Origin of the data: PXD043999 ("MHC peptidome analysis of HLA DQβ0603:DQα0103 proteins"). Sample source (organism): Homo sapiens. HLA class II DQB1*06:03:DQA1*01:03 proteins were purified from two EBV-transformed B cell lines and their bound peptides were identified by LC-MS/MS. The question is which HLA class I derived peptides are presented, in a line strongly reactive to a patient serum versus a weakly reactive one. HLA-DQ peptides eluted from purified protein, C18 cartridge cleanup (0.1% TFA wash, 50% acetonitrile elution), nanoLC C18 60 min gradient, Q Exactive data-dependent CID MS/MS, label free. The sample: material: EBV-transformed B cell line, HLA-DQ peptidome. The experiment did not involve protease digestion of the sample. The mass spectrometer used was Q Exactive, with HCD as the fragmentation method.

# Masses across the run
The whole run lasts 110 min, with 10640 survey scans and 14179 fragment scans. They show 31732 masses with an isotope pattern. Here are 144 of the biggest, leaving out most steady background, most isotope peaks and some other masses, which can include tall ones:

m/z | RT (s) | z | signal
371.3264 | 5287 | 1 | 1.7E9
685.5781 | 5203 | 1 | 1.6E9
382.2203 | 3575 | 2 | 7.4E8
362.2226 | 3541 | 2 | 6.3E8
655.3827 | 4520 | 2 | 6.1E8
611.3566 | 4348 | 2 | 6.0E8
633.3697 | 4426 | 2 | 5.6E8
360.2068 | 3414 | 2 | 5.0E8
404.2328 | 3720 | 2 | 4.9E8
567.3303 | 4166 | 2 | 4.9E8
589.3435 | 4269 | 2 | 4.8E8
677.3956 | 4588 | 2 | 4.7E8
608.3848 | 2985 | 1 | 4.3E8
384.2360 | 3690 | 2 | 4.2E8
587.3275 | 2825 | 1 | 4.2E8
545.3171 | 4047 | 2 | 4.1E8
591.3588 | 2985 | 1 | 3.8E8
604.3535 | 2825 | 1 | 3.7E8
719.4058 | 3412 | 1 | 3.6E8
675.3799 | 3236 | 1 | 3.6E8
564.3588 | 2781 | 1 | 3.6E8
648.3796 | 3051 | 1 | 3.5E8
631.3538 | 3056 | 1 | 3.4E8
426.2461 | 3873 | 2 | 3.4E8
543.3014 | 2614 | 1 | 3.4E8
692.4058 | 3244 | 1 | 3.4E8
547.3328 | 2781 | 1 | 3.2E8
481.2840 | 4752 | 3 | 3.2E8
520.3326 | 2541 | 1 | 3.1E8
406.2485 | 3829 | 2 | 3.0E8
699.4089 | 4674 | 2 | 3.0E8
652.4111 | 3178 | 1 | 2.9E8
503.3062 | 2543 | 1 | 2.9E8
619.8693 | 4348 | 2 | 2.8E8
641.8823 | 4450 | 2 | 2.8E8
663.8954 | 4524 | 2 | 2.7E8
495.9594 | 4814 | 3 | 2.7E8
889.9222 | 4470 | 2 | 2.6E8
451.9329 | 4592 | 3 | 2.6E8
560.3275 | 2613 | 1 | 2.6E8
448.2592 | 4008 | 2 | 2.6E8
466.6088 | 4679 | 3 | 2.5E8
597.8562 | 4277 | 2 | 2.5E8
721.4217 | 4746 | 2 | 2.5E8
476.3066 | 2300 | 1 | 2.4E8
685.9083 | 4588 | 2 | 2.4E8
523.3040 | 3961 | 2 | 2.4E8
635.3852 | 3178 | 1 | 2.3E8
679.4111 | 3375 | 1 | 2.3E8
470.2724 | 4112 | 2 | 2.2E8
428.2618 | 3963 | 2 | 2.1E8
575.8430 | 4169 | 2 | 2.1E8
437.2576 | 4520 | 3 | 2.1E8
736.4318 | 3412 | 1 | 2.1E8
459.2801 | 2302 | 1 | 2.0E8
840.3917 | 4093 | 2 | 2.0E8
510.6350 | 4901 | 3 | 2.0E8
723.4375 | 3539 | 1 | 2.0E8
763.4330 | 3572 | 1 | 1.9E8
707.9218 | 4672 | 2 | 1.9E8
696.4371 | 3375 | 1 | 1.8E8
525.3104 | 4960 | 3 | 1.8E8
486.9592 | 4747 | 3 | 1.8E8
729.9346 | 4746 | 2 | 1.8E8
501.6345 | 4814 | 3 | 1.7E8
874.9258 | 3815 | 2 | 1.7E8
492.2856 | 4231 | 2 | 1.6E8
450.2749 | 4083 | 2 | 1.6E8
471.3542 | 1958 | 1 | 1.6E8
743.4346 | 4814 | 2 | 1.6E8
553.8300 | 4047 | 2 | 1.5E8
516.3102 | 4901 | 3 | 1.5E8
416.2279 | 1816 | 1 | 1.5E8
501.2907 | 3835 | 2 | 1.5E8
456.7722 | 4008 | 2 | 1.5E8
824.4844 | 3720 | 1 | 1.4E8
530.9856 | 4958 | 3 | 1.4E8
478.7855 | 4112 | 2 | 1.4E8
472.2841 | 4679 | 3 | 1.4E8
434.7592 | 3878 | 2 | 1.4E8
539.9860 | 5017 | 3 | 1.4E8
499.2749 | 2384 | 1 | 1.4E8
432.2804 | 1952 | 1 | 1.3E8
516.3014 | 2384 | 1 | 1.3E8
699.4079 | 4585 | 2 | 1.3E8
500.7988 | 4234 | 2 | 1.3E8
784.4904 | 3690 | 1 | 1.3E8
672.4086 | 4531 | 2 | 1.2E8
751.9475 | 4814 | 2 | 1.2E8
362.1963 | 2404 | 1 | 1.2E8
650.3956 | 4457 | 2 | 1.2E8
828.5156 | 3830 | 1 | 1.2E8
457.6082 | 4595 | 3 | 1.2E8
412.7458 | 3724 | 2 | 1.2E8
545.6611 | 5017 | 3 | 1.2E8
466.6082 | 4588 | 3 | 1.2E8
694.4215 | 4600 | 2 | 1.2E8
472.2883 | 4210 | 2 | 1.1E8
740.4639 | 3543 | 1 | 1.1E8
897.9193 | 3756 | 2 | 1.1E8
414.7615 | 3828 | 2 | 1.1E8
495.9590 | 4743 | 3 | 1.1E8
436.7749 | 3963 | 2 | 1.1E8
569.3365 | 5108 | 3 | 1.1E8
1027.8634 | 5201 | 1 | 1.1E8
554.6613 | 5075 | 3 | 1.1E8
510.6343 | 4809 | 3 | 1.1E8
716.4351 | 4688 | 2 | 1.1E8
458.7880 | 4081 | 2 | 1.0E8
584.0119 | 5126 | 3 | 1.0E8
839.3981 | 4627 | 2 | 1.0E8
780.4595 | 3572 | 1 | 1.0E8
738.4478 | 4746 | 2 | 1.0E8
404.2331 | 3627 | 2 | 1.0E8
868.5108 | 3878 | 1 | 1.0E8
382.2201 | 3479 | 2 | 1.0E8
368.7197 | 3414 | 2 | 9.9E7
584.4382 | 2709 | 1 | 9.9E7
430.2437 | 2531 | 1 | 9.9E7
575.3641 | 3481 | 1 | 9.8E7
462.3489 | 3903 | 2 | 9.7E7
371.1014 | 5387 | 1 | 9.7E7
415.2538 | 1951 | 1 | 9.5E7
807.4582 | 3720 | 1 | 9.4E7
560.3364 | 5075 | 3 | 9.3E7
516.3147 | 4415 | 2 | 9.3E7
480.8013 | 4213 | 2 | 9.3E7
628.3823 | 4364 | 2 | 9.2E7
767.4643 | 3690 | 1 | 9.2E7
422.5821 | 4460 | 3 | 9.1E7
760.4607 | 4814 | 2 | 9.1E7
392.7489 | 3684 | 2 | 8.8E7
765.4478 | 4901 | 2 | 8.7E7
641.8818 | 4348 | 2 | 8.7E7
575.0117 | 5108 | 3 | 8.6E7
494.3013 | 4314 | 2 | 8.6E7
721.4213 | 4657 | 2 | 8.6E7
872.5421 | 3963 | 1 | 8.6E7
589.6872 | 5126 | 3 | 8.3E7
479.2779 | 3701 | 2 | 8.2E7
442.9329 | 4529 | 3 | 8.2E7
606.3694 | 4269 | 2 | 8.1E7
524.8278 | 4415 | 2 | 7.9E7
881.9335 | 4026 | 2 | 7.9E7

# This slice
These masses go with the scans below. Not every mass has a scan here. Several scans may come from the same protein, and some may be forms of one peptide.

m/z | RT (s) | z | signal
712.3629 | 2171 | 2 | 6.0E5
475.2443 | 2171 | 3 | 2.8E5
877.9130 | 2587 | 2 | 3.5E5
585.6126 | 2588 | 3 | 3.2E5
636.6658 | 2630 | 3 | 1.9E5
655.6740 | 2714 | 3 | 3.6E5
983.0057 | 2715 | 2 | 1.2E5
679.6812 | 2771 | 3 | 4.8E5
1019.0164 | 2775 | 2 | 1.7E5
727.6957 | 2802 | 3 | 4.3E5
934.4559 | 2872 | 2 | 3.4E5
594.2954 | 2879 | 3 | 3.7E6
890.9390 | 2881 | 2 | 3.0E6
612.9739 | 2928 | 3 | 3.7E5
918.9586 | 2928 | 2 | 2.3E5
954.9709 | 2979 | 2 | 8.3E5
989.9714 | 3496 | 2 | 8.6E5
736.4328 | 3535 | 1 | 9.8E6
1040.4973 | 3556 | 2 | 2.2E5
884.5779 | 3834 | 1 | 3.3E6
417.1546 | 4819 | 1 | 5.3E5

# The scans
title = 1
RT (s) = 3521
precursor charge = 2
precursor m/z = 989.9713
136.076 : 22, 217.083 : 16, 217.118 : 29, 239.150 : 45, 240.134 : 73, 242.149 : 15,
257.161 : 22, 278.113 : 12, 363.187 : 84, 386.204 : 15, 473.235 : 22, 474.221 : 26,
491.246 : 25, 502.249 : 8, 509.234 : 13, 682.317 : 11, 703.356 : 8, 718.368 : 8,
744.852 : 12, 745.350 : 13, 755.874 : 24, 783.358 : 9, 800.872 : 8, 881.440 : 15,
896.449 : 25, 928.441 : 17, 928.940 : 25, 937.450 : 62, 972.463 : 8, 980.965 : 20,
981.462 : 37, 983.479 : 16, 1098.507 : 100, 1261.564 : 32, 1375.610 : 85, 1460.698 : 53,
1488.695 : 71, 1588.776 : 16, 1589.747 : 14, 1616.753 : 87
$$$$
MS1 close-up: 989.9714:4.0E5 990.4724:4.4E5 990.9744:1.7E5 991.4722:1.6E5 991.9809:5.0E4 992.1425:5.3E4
Call: (pyro)-QLEDGRTLSDYNIQKES [99%]
Protein: Ubiquitin-ribosomal protein eL40 fusion protein (UBA52, P62987) (or a close relative)
Fragment annotation:
136.076: imm(Y)
217.083: y2-H2O
242.149: internal-IQ
257.161: internal-QK
278.113: internal-YN
363.187: y3
386.204: internal-QKE
473.235: y4-H2O
474.221: y4-NH3
491.246: y4
682.317: b6
718.368: y6
744.852: b13++
745.350: b13++ 13C
755.874: y13++
783.358: b7
881.440: y7
896.449: b8
928.441: b16-H2O++
928.940: b16-NH3++
937.450: b16++
980.965: precursor-H2O++
981.462: precursor-NH3++
983.479: b9
1098.507: b10
1261.564: b11
1375.610: b12
1460.698: a13
1488.695: b13
1616.753: b14

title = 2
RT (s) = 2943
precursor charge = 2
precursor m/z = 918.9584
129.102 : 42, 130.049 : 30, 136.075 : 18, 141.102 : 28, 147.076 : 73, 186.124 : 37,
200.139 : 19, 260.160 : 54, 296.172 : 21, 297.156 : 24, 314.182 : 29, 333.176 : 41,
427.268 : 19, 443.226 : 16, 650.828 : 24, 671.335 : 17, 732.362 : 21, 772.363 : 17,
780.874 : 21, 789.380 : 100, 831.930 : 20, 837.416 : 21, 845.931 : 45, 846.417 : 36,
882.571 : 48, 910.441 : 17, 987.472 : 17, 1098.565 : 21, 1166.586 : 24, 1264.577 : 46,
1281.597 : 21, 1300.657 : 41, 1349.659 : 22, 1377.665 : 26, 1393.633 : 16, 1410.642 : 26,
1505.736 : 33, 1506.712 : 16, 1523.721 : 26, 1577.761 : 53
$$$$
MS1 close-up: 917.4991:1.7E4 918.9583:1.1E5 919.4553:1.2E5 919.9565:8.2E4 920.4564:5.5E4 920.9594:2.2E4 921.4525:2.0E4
Call: GKQLEDGRTLSDYNIQ [99%]
Protein: Ubiquitin-ribosomal protein eL40 fusion protein (UBA52, P62987) (or a close relative)
Fragment annotation:
130.049: y1-NH3
136.075: imm(Y)
147.076: y1
186.124: b2
260.160: y2
296.172: b3-H2O
297.156: b3-NH3
314.182: b3
427.268: b4
650.828: b12++
671.335: b6
732.362: b13++
780.874: b14-NH3++
789.380: b14++
837.416: b15-NH3++
845.931: b15++
910.441: precursor-NH3++
1166.586: y10
1264.577: y11-NH3
1281.597: y11
1300.657: b12
1393.633: y12-NH3
1410.642: y12
1505.736: y13-H2O
1506.712: y13-NH3
1523.721: y13
1577.761: b14

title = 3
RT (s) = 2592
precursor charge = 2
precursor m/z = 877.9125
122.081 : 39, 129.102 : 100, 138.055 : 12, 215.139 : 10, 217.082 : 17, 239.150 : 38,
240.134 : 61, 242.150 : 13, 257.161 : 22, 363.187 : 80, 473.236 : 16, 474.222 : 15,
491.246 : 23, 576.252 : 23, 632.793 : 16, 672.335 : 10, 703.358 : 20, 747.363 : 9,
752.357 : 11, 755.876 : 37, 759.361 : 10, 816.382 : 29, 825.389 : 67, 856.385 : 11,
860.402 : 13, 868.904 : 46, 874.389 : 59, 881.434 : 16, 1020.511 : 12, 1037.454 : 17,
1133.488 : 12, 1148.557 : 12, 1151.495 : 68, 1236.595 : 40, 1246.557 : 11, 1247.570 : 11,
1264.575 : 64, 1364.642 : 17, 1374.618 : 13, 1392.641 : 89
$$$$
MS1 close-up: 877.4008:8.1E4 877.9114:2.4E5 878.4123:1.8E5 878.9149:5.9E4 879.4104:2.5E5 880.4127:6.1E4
Relative to scan 1, the neutral mass is about 224.12 Da lighter. Recurring here: scan 1's y3, y4, y7 and y13++. Shifted by that mass: that scan's b8 to 672.335 (b6 here), b9 to 759.361 (b7 here), b10 to 874.389 (b8 here), b11 to 1037.454 (b9 here), b12 to 1151.495 (b10 here).
Call: EDGRTLSDYNIQKES [99%]
Protein: Ubiquitin-ribosomal protein eL40 fusion protein (UBA52, P62987) (or a close relative)
Fragment annotation:
215.139: internal-TL
217.082: a2
242.150: internal-IQ
257.161: internal-QK
363.187: y3
473.236: y4-H2O
474.222: y4-NH3
491.246: y4
576.252: b10++
632.793: b11++
672.335: b6
747.363: y13-NH3++
752.357: b13-NH3++
755.876: y13++
759.361: b7
816.382: b14-H2O++
825.389: b14++
856.385: b8-H2O
868.904: precursor-H2O++
874.389: b8
881.434: y7
1037.454: b9
1133.488: b10-H2O
1151.495: b10
1246.557: b11-H2O
1247.570: b11-H2O 13C
1264.575: b11
1364.642: a12
1374.618: b12-H2O
1392.641: b12

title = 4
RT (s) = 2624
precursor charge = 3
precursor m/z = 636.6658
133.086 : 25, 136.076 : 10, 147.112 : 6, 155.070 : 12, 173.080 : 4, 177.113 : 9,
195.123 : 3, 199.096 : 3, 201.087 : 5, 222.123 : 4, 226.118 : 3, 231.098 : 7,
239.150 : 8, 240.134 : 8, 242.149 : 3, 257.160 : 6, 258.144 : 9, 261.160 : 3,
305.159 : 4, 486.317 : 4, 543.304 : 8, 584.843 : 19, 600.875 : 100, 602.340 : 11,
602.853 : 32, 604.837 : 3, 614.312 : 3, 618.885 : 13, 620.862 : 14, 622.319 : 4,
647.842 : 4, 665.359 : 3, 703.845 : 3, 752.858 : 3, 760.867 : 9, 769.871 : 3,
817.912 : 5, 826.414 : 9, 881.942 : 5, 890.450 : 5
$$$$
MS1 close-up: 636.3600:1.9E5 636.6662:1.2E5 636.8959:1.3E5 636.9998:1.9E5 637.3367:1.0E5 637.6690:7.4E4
Call: KQLEDGRTLSDYNIQK [99%]
Protein: Ubiquitin-ribosomal protein eL40 fusion protein (UBA52, P62987) (or a close relative)
Fragment annotation:
136.076: imm(Y)
147.112: y1
177.113: b3-NH3++
239.150: b2-H2O
240.134: b2-NH3
257.160: b2
258.144: y2-NH3
614.312: b5
622.319: b11++
647.842: y11++
665.359: y5
703.845: b12++
760.867: b13++
769.871: y13++
826.414: y14++
890.450: y15++

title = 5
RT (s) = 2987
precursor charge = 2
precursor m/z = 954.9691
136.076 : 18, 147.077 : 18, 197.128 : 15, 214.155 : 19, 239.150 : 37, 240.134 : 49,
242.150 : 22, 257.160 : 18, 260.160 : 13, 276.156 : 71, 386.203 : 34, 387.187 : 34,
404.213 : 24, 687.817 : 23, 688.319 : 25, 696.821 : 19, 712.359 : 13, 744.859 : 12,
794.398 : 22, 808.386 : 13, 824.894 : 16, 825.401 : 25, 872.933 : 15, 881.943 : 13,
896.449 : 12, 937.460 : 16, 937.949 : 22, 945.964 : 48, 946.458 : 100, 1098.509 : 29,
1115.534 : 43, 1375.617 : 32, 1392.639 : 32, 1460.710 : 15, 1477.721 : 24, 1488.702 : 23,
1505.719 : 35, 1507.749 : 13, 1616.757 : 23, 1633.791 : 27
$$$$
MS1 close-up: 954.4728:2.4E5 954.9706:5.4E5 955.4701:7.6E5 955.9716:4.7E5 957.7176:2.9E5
Call: QLEDGRTLSDYNIQKE [90%]
Protein: Ubiquitin-ribosomal protein eL40 fusion protein (UBA52, P62987) (or a close relative)
Fragment annotation:
136.076: imm(Y)
214.155: a2
242.150: b2
257.160: internal-QK
276.156: y2
386.203: y3-H2O
387.187: y3-NH3
404.213: y3
687.817: b12-H2O++
688.319: b12-H2O++ 13C
696.821: b12++
712.359: y12++
744.859: b13-NH3++
794.398: y6
808.386: b14-H2O++
872.933: b15-NH3++
881.943: y15-H2O++
896.449: b8-NH3
945.964: precursor-H2O++
946.458: precursor-NH3++
1098.509: b10-NH3
1115.534: b10
1375.617: b12-NH3
1392.639: b12
1477.721: a13
1488.702: b13-NH3
1505.719: b13
1616.757: b14-NH3
1633.791: b14

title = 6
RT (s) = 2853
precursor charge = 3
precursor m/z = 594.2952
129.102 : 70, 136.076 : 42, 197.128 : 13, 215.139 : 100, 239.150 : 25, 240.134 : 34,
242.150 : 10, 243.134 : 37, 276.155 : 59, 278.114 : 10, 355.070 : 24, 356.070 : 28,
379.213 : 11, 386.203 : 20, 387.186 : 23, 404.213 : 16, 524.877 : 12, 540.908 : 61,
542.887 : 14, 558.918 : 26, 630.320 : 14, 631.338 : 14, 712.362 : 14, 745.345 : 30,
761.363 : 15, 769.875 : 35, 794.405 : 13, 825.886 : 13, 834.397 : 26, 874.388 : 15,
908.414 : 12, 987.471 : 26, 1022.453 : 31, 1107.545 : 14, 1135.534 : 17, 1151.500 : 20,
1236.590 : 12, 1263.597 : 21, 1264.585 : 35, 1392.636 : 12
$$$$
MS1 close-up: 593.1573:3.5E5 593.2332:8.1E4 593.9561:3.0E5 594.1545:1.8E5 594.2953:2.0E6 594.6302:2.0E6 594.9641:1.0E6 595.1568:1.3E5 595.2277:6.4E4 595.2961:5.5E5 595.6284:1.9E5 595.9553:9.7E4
Compared with scan 5, the neutral mass is about 128.06 Da lighter. Recurring here: that scan's y2, y3, y6 and y12++. Moved by the same mass: that scan's b10 to 987.471 (b9 here), b12 to 1264.585 (b11 here).
Call: LEDGRTLSDYNIQKE [99%]
Protein: Ubiquitin-ribosomal protein eL40 fusion protein (UBA52, P62987) (or a close relative)
Fragment annotation:
136.076: imm(Y)
215.139: a2
242.150: internal-IQ
243.134: b2
276.155: y2
278.114: internal-YN
386.203: y3-H2O
387.186: y3-NH3
404.213: y3
631.338: y5
712.362: y12++
761.363: y13-NH3++
769.875: y13++
794.405: y6
825.886: y14-NH3++
834.397: y14++
987.471: b9
1236.590: a11
1264.585: b11

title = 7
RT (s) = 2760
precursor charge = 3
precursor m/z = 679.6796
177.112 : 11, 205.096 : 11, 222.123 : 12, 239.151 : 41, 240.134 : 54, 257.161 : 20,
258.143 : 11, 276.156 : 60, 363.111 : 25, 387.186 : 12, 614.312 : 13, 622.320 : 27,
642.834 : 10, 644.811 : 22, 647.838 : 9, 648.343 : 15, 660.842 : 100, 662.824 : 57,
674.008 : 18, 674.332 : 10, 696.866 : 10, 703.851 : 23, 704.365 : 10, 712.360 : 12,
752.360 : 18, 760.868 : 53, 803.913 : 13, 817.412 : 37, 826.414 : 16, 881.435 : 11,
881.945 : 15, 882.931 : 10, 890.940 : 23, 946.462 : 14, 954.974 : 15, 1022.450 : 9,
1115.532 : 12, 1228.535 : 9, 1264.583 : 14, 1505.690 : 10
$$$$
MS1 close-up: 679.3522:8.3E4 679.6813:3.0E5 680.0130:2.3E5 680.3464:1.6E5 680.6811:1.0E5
Compared with scan 5, this peptide measures about 128.09 Da heavier. Shared peaks include scan 5's y2 and y12++. Moved by the same mass, divided by the ion's charge: scan 5's b12++ to 760.868 (b13++ here).
Call: KQLEDGRTLSDYNIQKE [99%]
Protein: Ubiquitin-ribosomal protein eL40 fusion protein (UBA52, P62987) (or a close relative)
Fragment annotation:
177.112: b3-NH3++
239.151: b2-H2O
240.134: b2-NH3
257.161: b2
258.143: y2-H2O
276.156: y2
387.186: y3-NH3
614.312: b5
622.320: b11++
674.008: precursor-NH3+++
703.851: b12++
712.360: y12++
752.360: b13-NH3++
760.868: b13++
817.412: b14++
881.435: b15++
881.945: y15-H2O++
890.940: y15++
946.462: y16-NH3++
954.974: y16++

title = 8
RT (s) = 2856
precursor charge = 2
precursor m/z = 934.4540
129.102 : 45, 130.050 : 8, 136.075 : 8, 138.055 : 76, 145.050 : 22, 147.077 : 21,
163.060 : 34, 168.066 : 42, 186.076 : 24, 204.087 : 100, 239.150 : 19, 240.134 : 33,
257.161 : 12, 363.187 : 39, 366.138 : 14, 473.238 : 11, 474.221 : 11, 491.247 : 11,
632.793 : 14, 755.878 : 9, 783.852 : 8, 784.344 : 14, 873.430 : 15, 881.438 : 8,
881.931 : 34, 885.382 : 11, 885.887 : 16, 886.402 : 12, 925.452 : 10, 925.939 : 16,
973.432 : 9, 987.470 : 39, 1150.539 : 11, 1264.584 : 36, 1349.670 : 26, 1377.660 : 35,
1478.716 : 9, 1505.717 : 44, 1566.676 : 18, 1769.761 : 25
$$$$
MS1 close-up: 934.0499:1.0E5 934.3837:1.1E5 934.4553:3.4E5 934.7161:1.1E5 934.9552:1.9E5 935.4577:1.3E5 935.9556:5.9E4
Compared with scan 6, the neutral mass is about 87.03 Da heavier. The peaks in common include scan 6's b9 and b11. Shifted by that mass, divided by the ion's charge: scan 6's y2 to 363.187 (y3 here), y3 to 491.247 (y4 here), y6 to 881.438 (y7 here), y12++ to 755.878 (y13++ here).
Call: LEDGRTLSDYNIQKES [90%]
Protein: Ubiquitin-ribosomal protein eL40 fusion protein (UBA52, P62987) (or a close relative)
Fragment annotation:
136.075: imm(Y)
363.187: y3
473.238: y4-H2O
474.221: y4-NH3
491.247: y4
632.793: b11++
755.878: y13++
873.430: b15-NH3++
881.438: y7
881.931: b15++
925.452: precursor-H2O++
925.939: precursor-NH3++
987.470: b9
1150.539: b10
1264.584: b11
1349.670: a12
1377.660: b12
1505.717: b13

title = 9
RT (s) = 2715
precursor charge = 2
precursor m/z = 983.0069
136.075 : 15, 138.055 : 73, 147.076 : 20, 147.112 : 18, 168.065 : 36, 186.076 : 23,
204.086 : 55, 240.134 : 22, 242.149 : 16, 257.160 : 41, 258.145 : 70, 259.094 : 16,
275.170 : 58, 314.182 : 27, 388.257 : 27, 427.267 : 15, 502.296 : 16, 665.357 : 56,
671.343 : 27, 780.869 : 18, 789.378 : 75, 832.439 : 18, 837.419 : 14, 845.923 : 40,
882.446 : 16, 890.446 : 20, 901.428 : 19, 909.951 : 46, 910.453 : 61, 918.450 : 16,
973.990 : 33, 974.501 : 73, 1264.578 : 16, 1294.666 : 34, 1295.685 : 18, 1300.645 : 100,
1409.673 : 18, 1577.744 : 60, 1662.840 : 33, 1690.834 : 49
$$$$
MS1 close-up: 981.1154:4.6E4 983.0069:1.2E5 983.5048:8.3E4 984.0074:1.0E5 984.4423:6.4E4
Relative to scan 4, the neutral mass is about 57.02 Da heavier. Recurring here: scan 4's y1, y5 and y15++. Moved by the same mass, divided by the ion's charge: that scan's b2 to 314.182 (b3 here), b5 to 671.343 (b6 here), b13++ to 789.378 (b14++ here).
Call: GKQLEDGRTLSDYNIQK [99%]
Protein: Ubiquitin-ribosomal protein eL40 fusion protein (UBA52, P62987) (or a close relative)
Fragment annotation:
136.075: imm(Y)
147.112: y1
242.149: internal-QL
257.160: y2-H2O
258.145: y2-NH3
275.170: y2
314.182: b3
388.257: y3
427.267: b4
502.296: y4
665.357: y5
671.343: b6
780.869: b14-NH3++
789.378: b14++
837.419: b15-NH3++
845.923: b15++
890.446: y15++
901.428: b16-NH3++
909.951: b16++
910.453: b16++ 13C
973.990: precursor-H2O++
974.501: precursor-NH3++
1294.666: y11
1300.645: b12
1577.744: b14
1662.840: a15
1690.834: b15

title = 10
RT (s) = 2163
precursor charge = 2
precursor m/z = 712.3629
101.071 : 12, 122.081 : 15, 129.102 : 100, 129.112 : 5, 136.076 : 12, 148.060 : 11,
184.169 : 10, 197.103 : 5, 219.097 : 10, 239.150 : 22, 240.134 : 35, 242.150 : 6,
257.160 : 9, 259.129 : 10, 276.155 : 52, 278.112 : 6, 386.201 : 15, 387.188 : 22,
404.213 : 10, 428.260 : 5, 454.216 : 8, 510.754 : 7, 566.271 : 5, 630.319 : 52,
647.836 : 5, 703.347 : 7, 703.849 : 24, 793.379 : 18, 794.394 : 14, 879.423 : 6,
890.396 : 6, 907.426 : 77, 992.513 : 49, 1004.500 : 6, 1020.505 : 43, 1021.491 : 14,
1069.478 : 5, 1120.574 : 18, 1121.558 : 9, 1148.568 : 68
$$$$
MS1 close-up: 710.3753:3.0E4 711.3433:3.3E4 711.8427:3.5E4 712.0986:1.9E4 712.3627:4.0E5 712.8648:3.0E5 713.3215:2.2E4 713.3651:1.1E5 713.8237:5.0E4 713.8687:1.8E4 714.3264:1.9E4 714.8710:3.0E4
Relative to scan 6, this peptide measures about 357.15 Da lighter. The peaks in common include scan 6's y2, y3 and y6. Shifted by that mass: that scan's b9 to 630.319 (b6 here), b11 to 907.426 (b8 here).
Call: GRTLSDYNIQKE [99%]
Protein: Ubiquitin-ribosomal protein eL40 fusion protein (UBA52, P62987) (or a close relative)
Fragment annotation:
101.071: imm(Q)
129.112: imm(R)
136.076: imm(Y)
148.060: y1
197.103: b2-NH3
242.150: internal-IQ
257.160: internal-QK
259.129: y2-NH3
276.155: y2
278.112: internal-YN
386.201: y3-H2O
387.188: y3-NH3
404.213: y3
428.260: b4
454.216: b8++
510.754: b9++
566.271: b10-NH3++
630.319: b6
703.347: precursor-H2O++
703.849: precursor-NH3++
793.379: b7
794.394: y6
890.396: b8-NH3
907.426: b8
992.513: a9
1020.505: b9
1120.574: a10
1148.568: b10

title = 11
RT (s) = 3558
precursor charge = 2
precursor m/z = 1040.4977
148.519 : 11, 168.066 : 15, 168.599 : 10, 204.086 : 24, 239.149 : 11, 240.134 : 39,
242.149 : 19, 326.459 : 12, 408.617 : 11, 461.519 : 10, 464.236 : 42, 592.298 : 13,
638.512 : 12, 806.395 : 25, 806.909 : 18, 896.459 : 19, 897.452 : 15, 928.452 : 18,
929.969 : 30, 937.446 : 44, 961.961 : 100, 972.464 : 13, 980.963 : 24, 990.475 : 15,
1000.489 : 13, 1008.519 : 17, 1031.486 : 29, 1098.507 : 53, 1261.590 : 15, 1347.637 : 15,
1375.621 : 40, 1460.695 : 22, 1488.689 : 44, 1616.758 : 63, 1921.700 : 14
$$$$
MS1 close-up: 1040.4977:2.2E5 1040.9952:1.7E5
Compared with scan 1, this peptide measures about 101.05 Da heavier. The peaks in common include that scan's b8, b10, b11, b12, b13, b14 and b16++. Shifted by that mass, divided by the ion's charge: scan 1's y3 to 464.236 (y4 here), y4 to 592.298 (y5 here), y13++ to 806.395 (y14++ here).
Call: (pyro)-QLEDGRTLSDYNIQKEST [99%]
Protein: Ubiquitin-ribosomal protein eL40 fusion protein (UBA52, P62987) (or a close relative)
Fragment annotation:
242.149: internal-IQ
464.236: y4
592.298: y5
806.395: y14++
896.459: b8
928.452: y16++
937.446: b16++
972.464: b17-NH3++
980.963: b17++
1031.486: precursor-H2O++
1098.507: b10
1261.590: b11
1375.621: b12
1460.695: a13
1488.689: b13
1616.758: b14

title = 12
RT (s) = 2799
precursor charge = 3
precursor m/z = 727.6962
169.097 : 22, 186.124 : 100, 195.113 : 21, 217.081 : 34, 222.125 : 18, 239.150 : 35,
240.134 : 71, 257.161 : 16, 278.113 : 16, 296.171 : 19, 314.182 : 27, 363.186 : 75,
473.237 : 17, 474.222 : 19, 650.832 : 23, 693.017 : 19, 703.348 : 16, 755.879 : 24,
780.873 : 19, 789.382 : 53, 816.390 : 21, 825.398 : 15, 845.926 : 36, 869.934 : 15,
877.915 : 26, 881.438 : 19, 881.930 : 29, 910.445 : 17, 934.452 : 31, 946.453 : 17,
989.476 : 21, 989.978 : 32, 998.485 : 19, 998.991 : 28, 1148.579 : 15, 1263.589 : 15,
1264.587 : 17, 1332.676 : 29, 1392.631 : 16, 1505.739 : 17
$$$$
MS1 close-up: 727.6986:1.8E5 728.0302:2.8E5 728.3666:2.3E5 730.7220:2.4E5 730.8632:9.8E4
Against scan 9, the neutral mass is about 216.07 Da heavier. Shared peaks include that scan's b3, b14++ and b15++. Moved by the same mass, divided by the ion's charge: that scan's y1 to 363.186 (y3 here), y5 to 881.438 (y7 here), y15++ to 998.485 (y17++ here).
Call: GKQLEDGRTLSDYNIQKES [90%]
Protein: Ubiquitin-ribosomal protein eL40 fusion protein (UBA52, P62987) (or a close relative)
Fragment annotation:
169.097: b2-NH3
186.124: b2
217.081: y2-H2O
257.161: internal-KQ
278.113: internal-YN
296.171: b3-H2O
314.182: b3
363.186: y3
473.237: y4-H2O
474.222: y4-NH3
650.832: b12++
755.879: y13++
780.873: b14-NH3++
789.382: b14++
845.926: b15++
877.915: y15++
881.438: y7
934.452: y16++
989.476: y17-H2O++
989.978: y17-NH3++
998.485: y17++
998.991: y17++ 13C

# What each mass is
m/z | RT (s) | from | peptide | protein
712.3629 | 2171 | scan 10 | GRTLSDYNIQKE | UBA52 (or a close relative)
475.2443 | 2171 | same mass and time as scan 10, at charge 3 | GRTLSDYNIQKE | UBA52 (or a close relative)
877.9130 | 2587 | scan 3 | EDGRTLSDYNIQKES | UBA52 (or a close relative)
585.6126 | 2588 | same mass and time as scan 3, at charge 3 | EDGRTLSDYNIQKES | UBA52 (or a close relative)
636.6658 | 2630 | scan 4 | KQLEDGRTLSDYNIQK | UBA52 (or a close relative)
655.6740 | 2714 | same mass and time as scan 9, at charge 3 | GKQLEDGRTLSDYNIQK | UBA52 (or a close relative)
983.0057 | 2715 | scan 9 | GKQLEDGRTLSDYNIQK | UBA52 (or a close relative)
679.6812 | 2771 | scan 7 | KQLEDGRTLSDYNIQKE | UBA52 (or a close relative)
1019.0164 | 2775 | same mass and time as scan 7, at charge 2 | KQLEDGRTLSDYNIQKE | UBA52 (or a close relative)
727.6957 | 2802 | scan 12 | GKQLEDGRTLSDYNIQKES | UBA52 (or a close relative)
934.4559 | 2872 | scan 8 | LEDGRTLSDYNIQKES | UBA52 (or a close relative)
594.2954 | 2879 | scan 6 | LEDGRTLSDYNIQKE | UBA52 (or a close relative)
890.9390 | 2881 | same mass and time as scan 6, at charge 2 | LEDGRTLSDYNIQKE | UBA52 (or a close relative)
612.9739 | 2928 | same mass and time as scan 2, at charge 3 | GKQLEDGRTLSDYNIQ | UBA52 (or a close relative)
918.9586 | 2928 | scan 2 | GKQLEDGRTLSDYNIQ | UBA52 (or a close relative)
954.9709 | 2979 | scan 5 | QLEDGRTLSDYNIQKE | UBA52 (or a close relative)
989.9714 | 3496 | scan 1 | (pyro)-QLEDGRTLSDYNIQKES | UBA52 (or a close relative)
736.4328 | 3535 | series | likely a PEG-type polymer or detergent, in a series 44.026 Da apart in neutral mass | -
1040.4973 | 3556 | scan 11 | (pyro)-QLEDGRTLSDYNIQKEST | UBA52 (or a close relative)
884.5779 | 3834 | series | likely a PEG-type polymer or detergent, in a series 44.026 Da apart in neutral mass | -
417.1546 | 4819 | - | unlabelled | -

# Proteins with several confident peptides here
- Scans 1, 2, 3, 4, 5, 6, 7, 8, 9, 10, 11 and 12: 12 peptides of Ubiquitin-ribosomal protein eL40 fusion protein (UBA52, P62987). These scans cover residues 47-66 of its 128 residues. Each could also come from a close relative.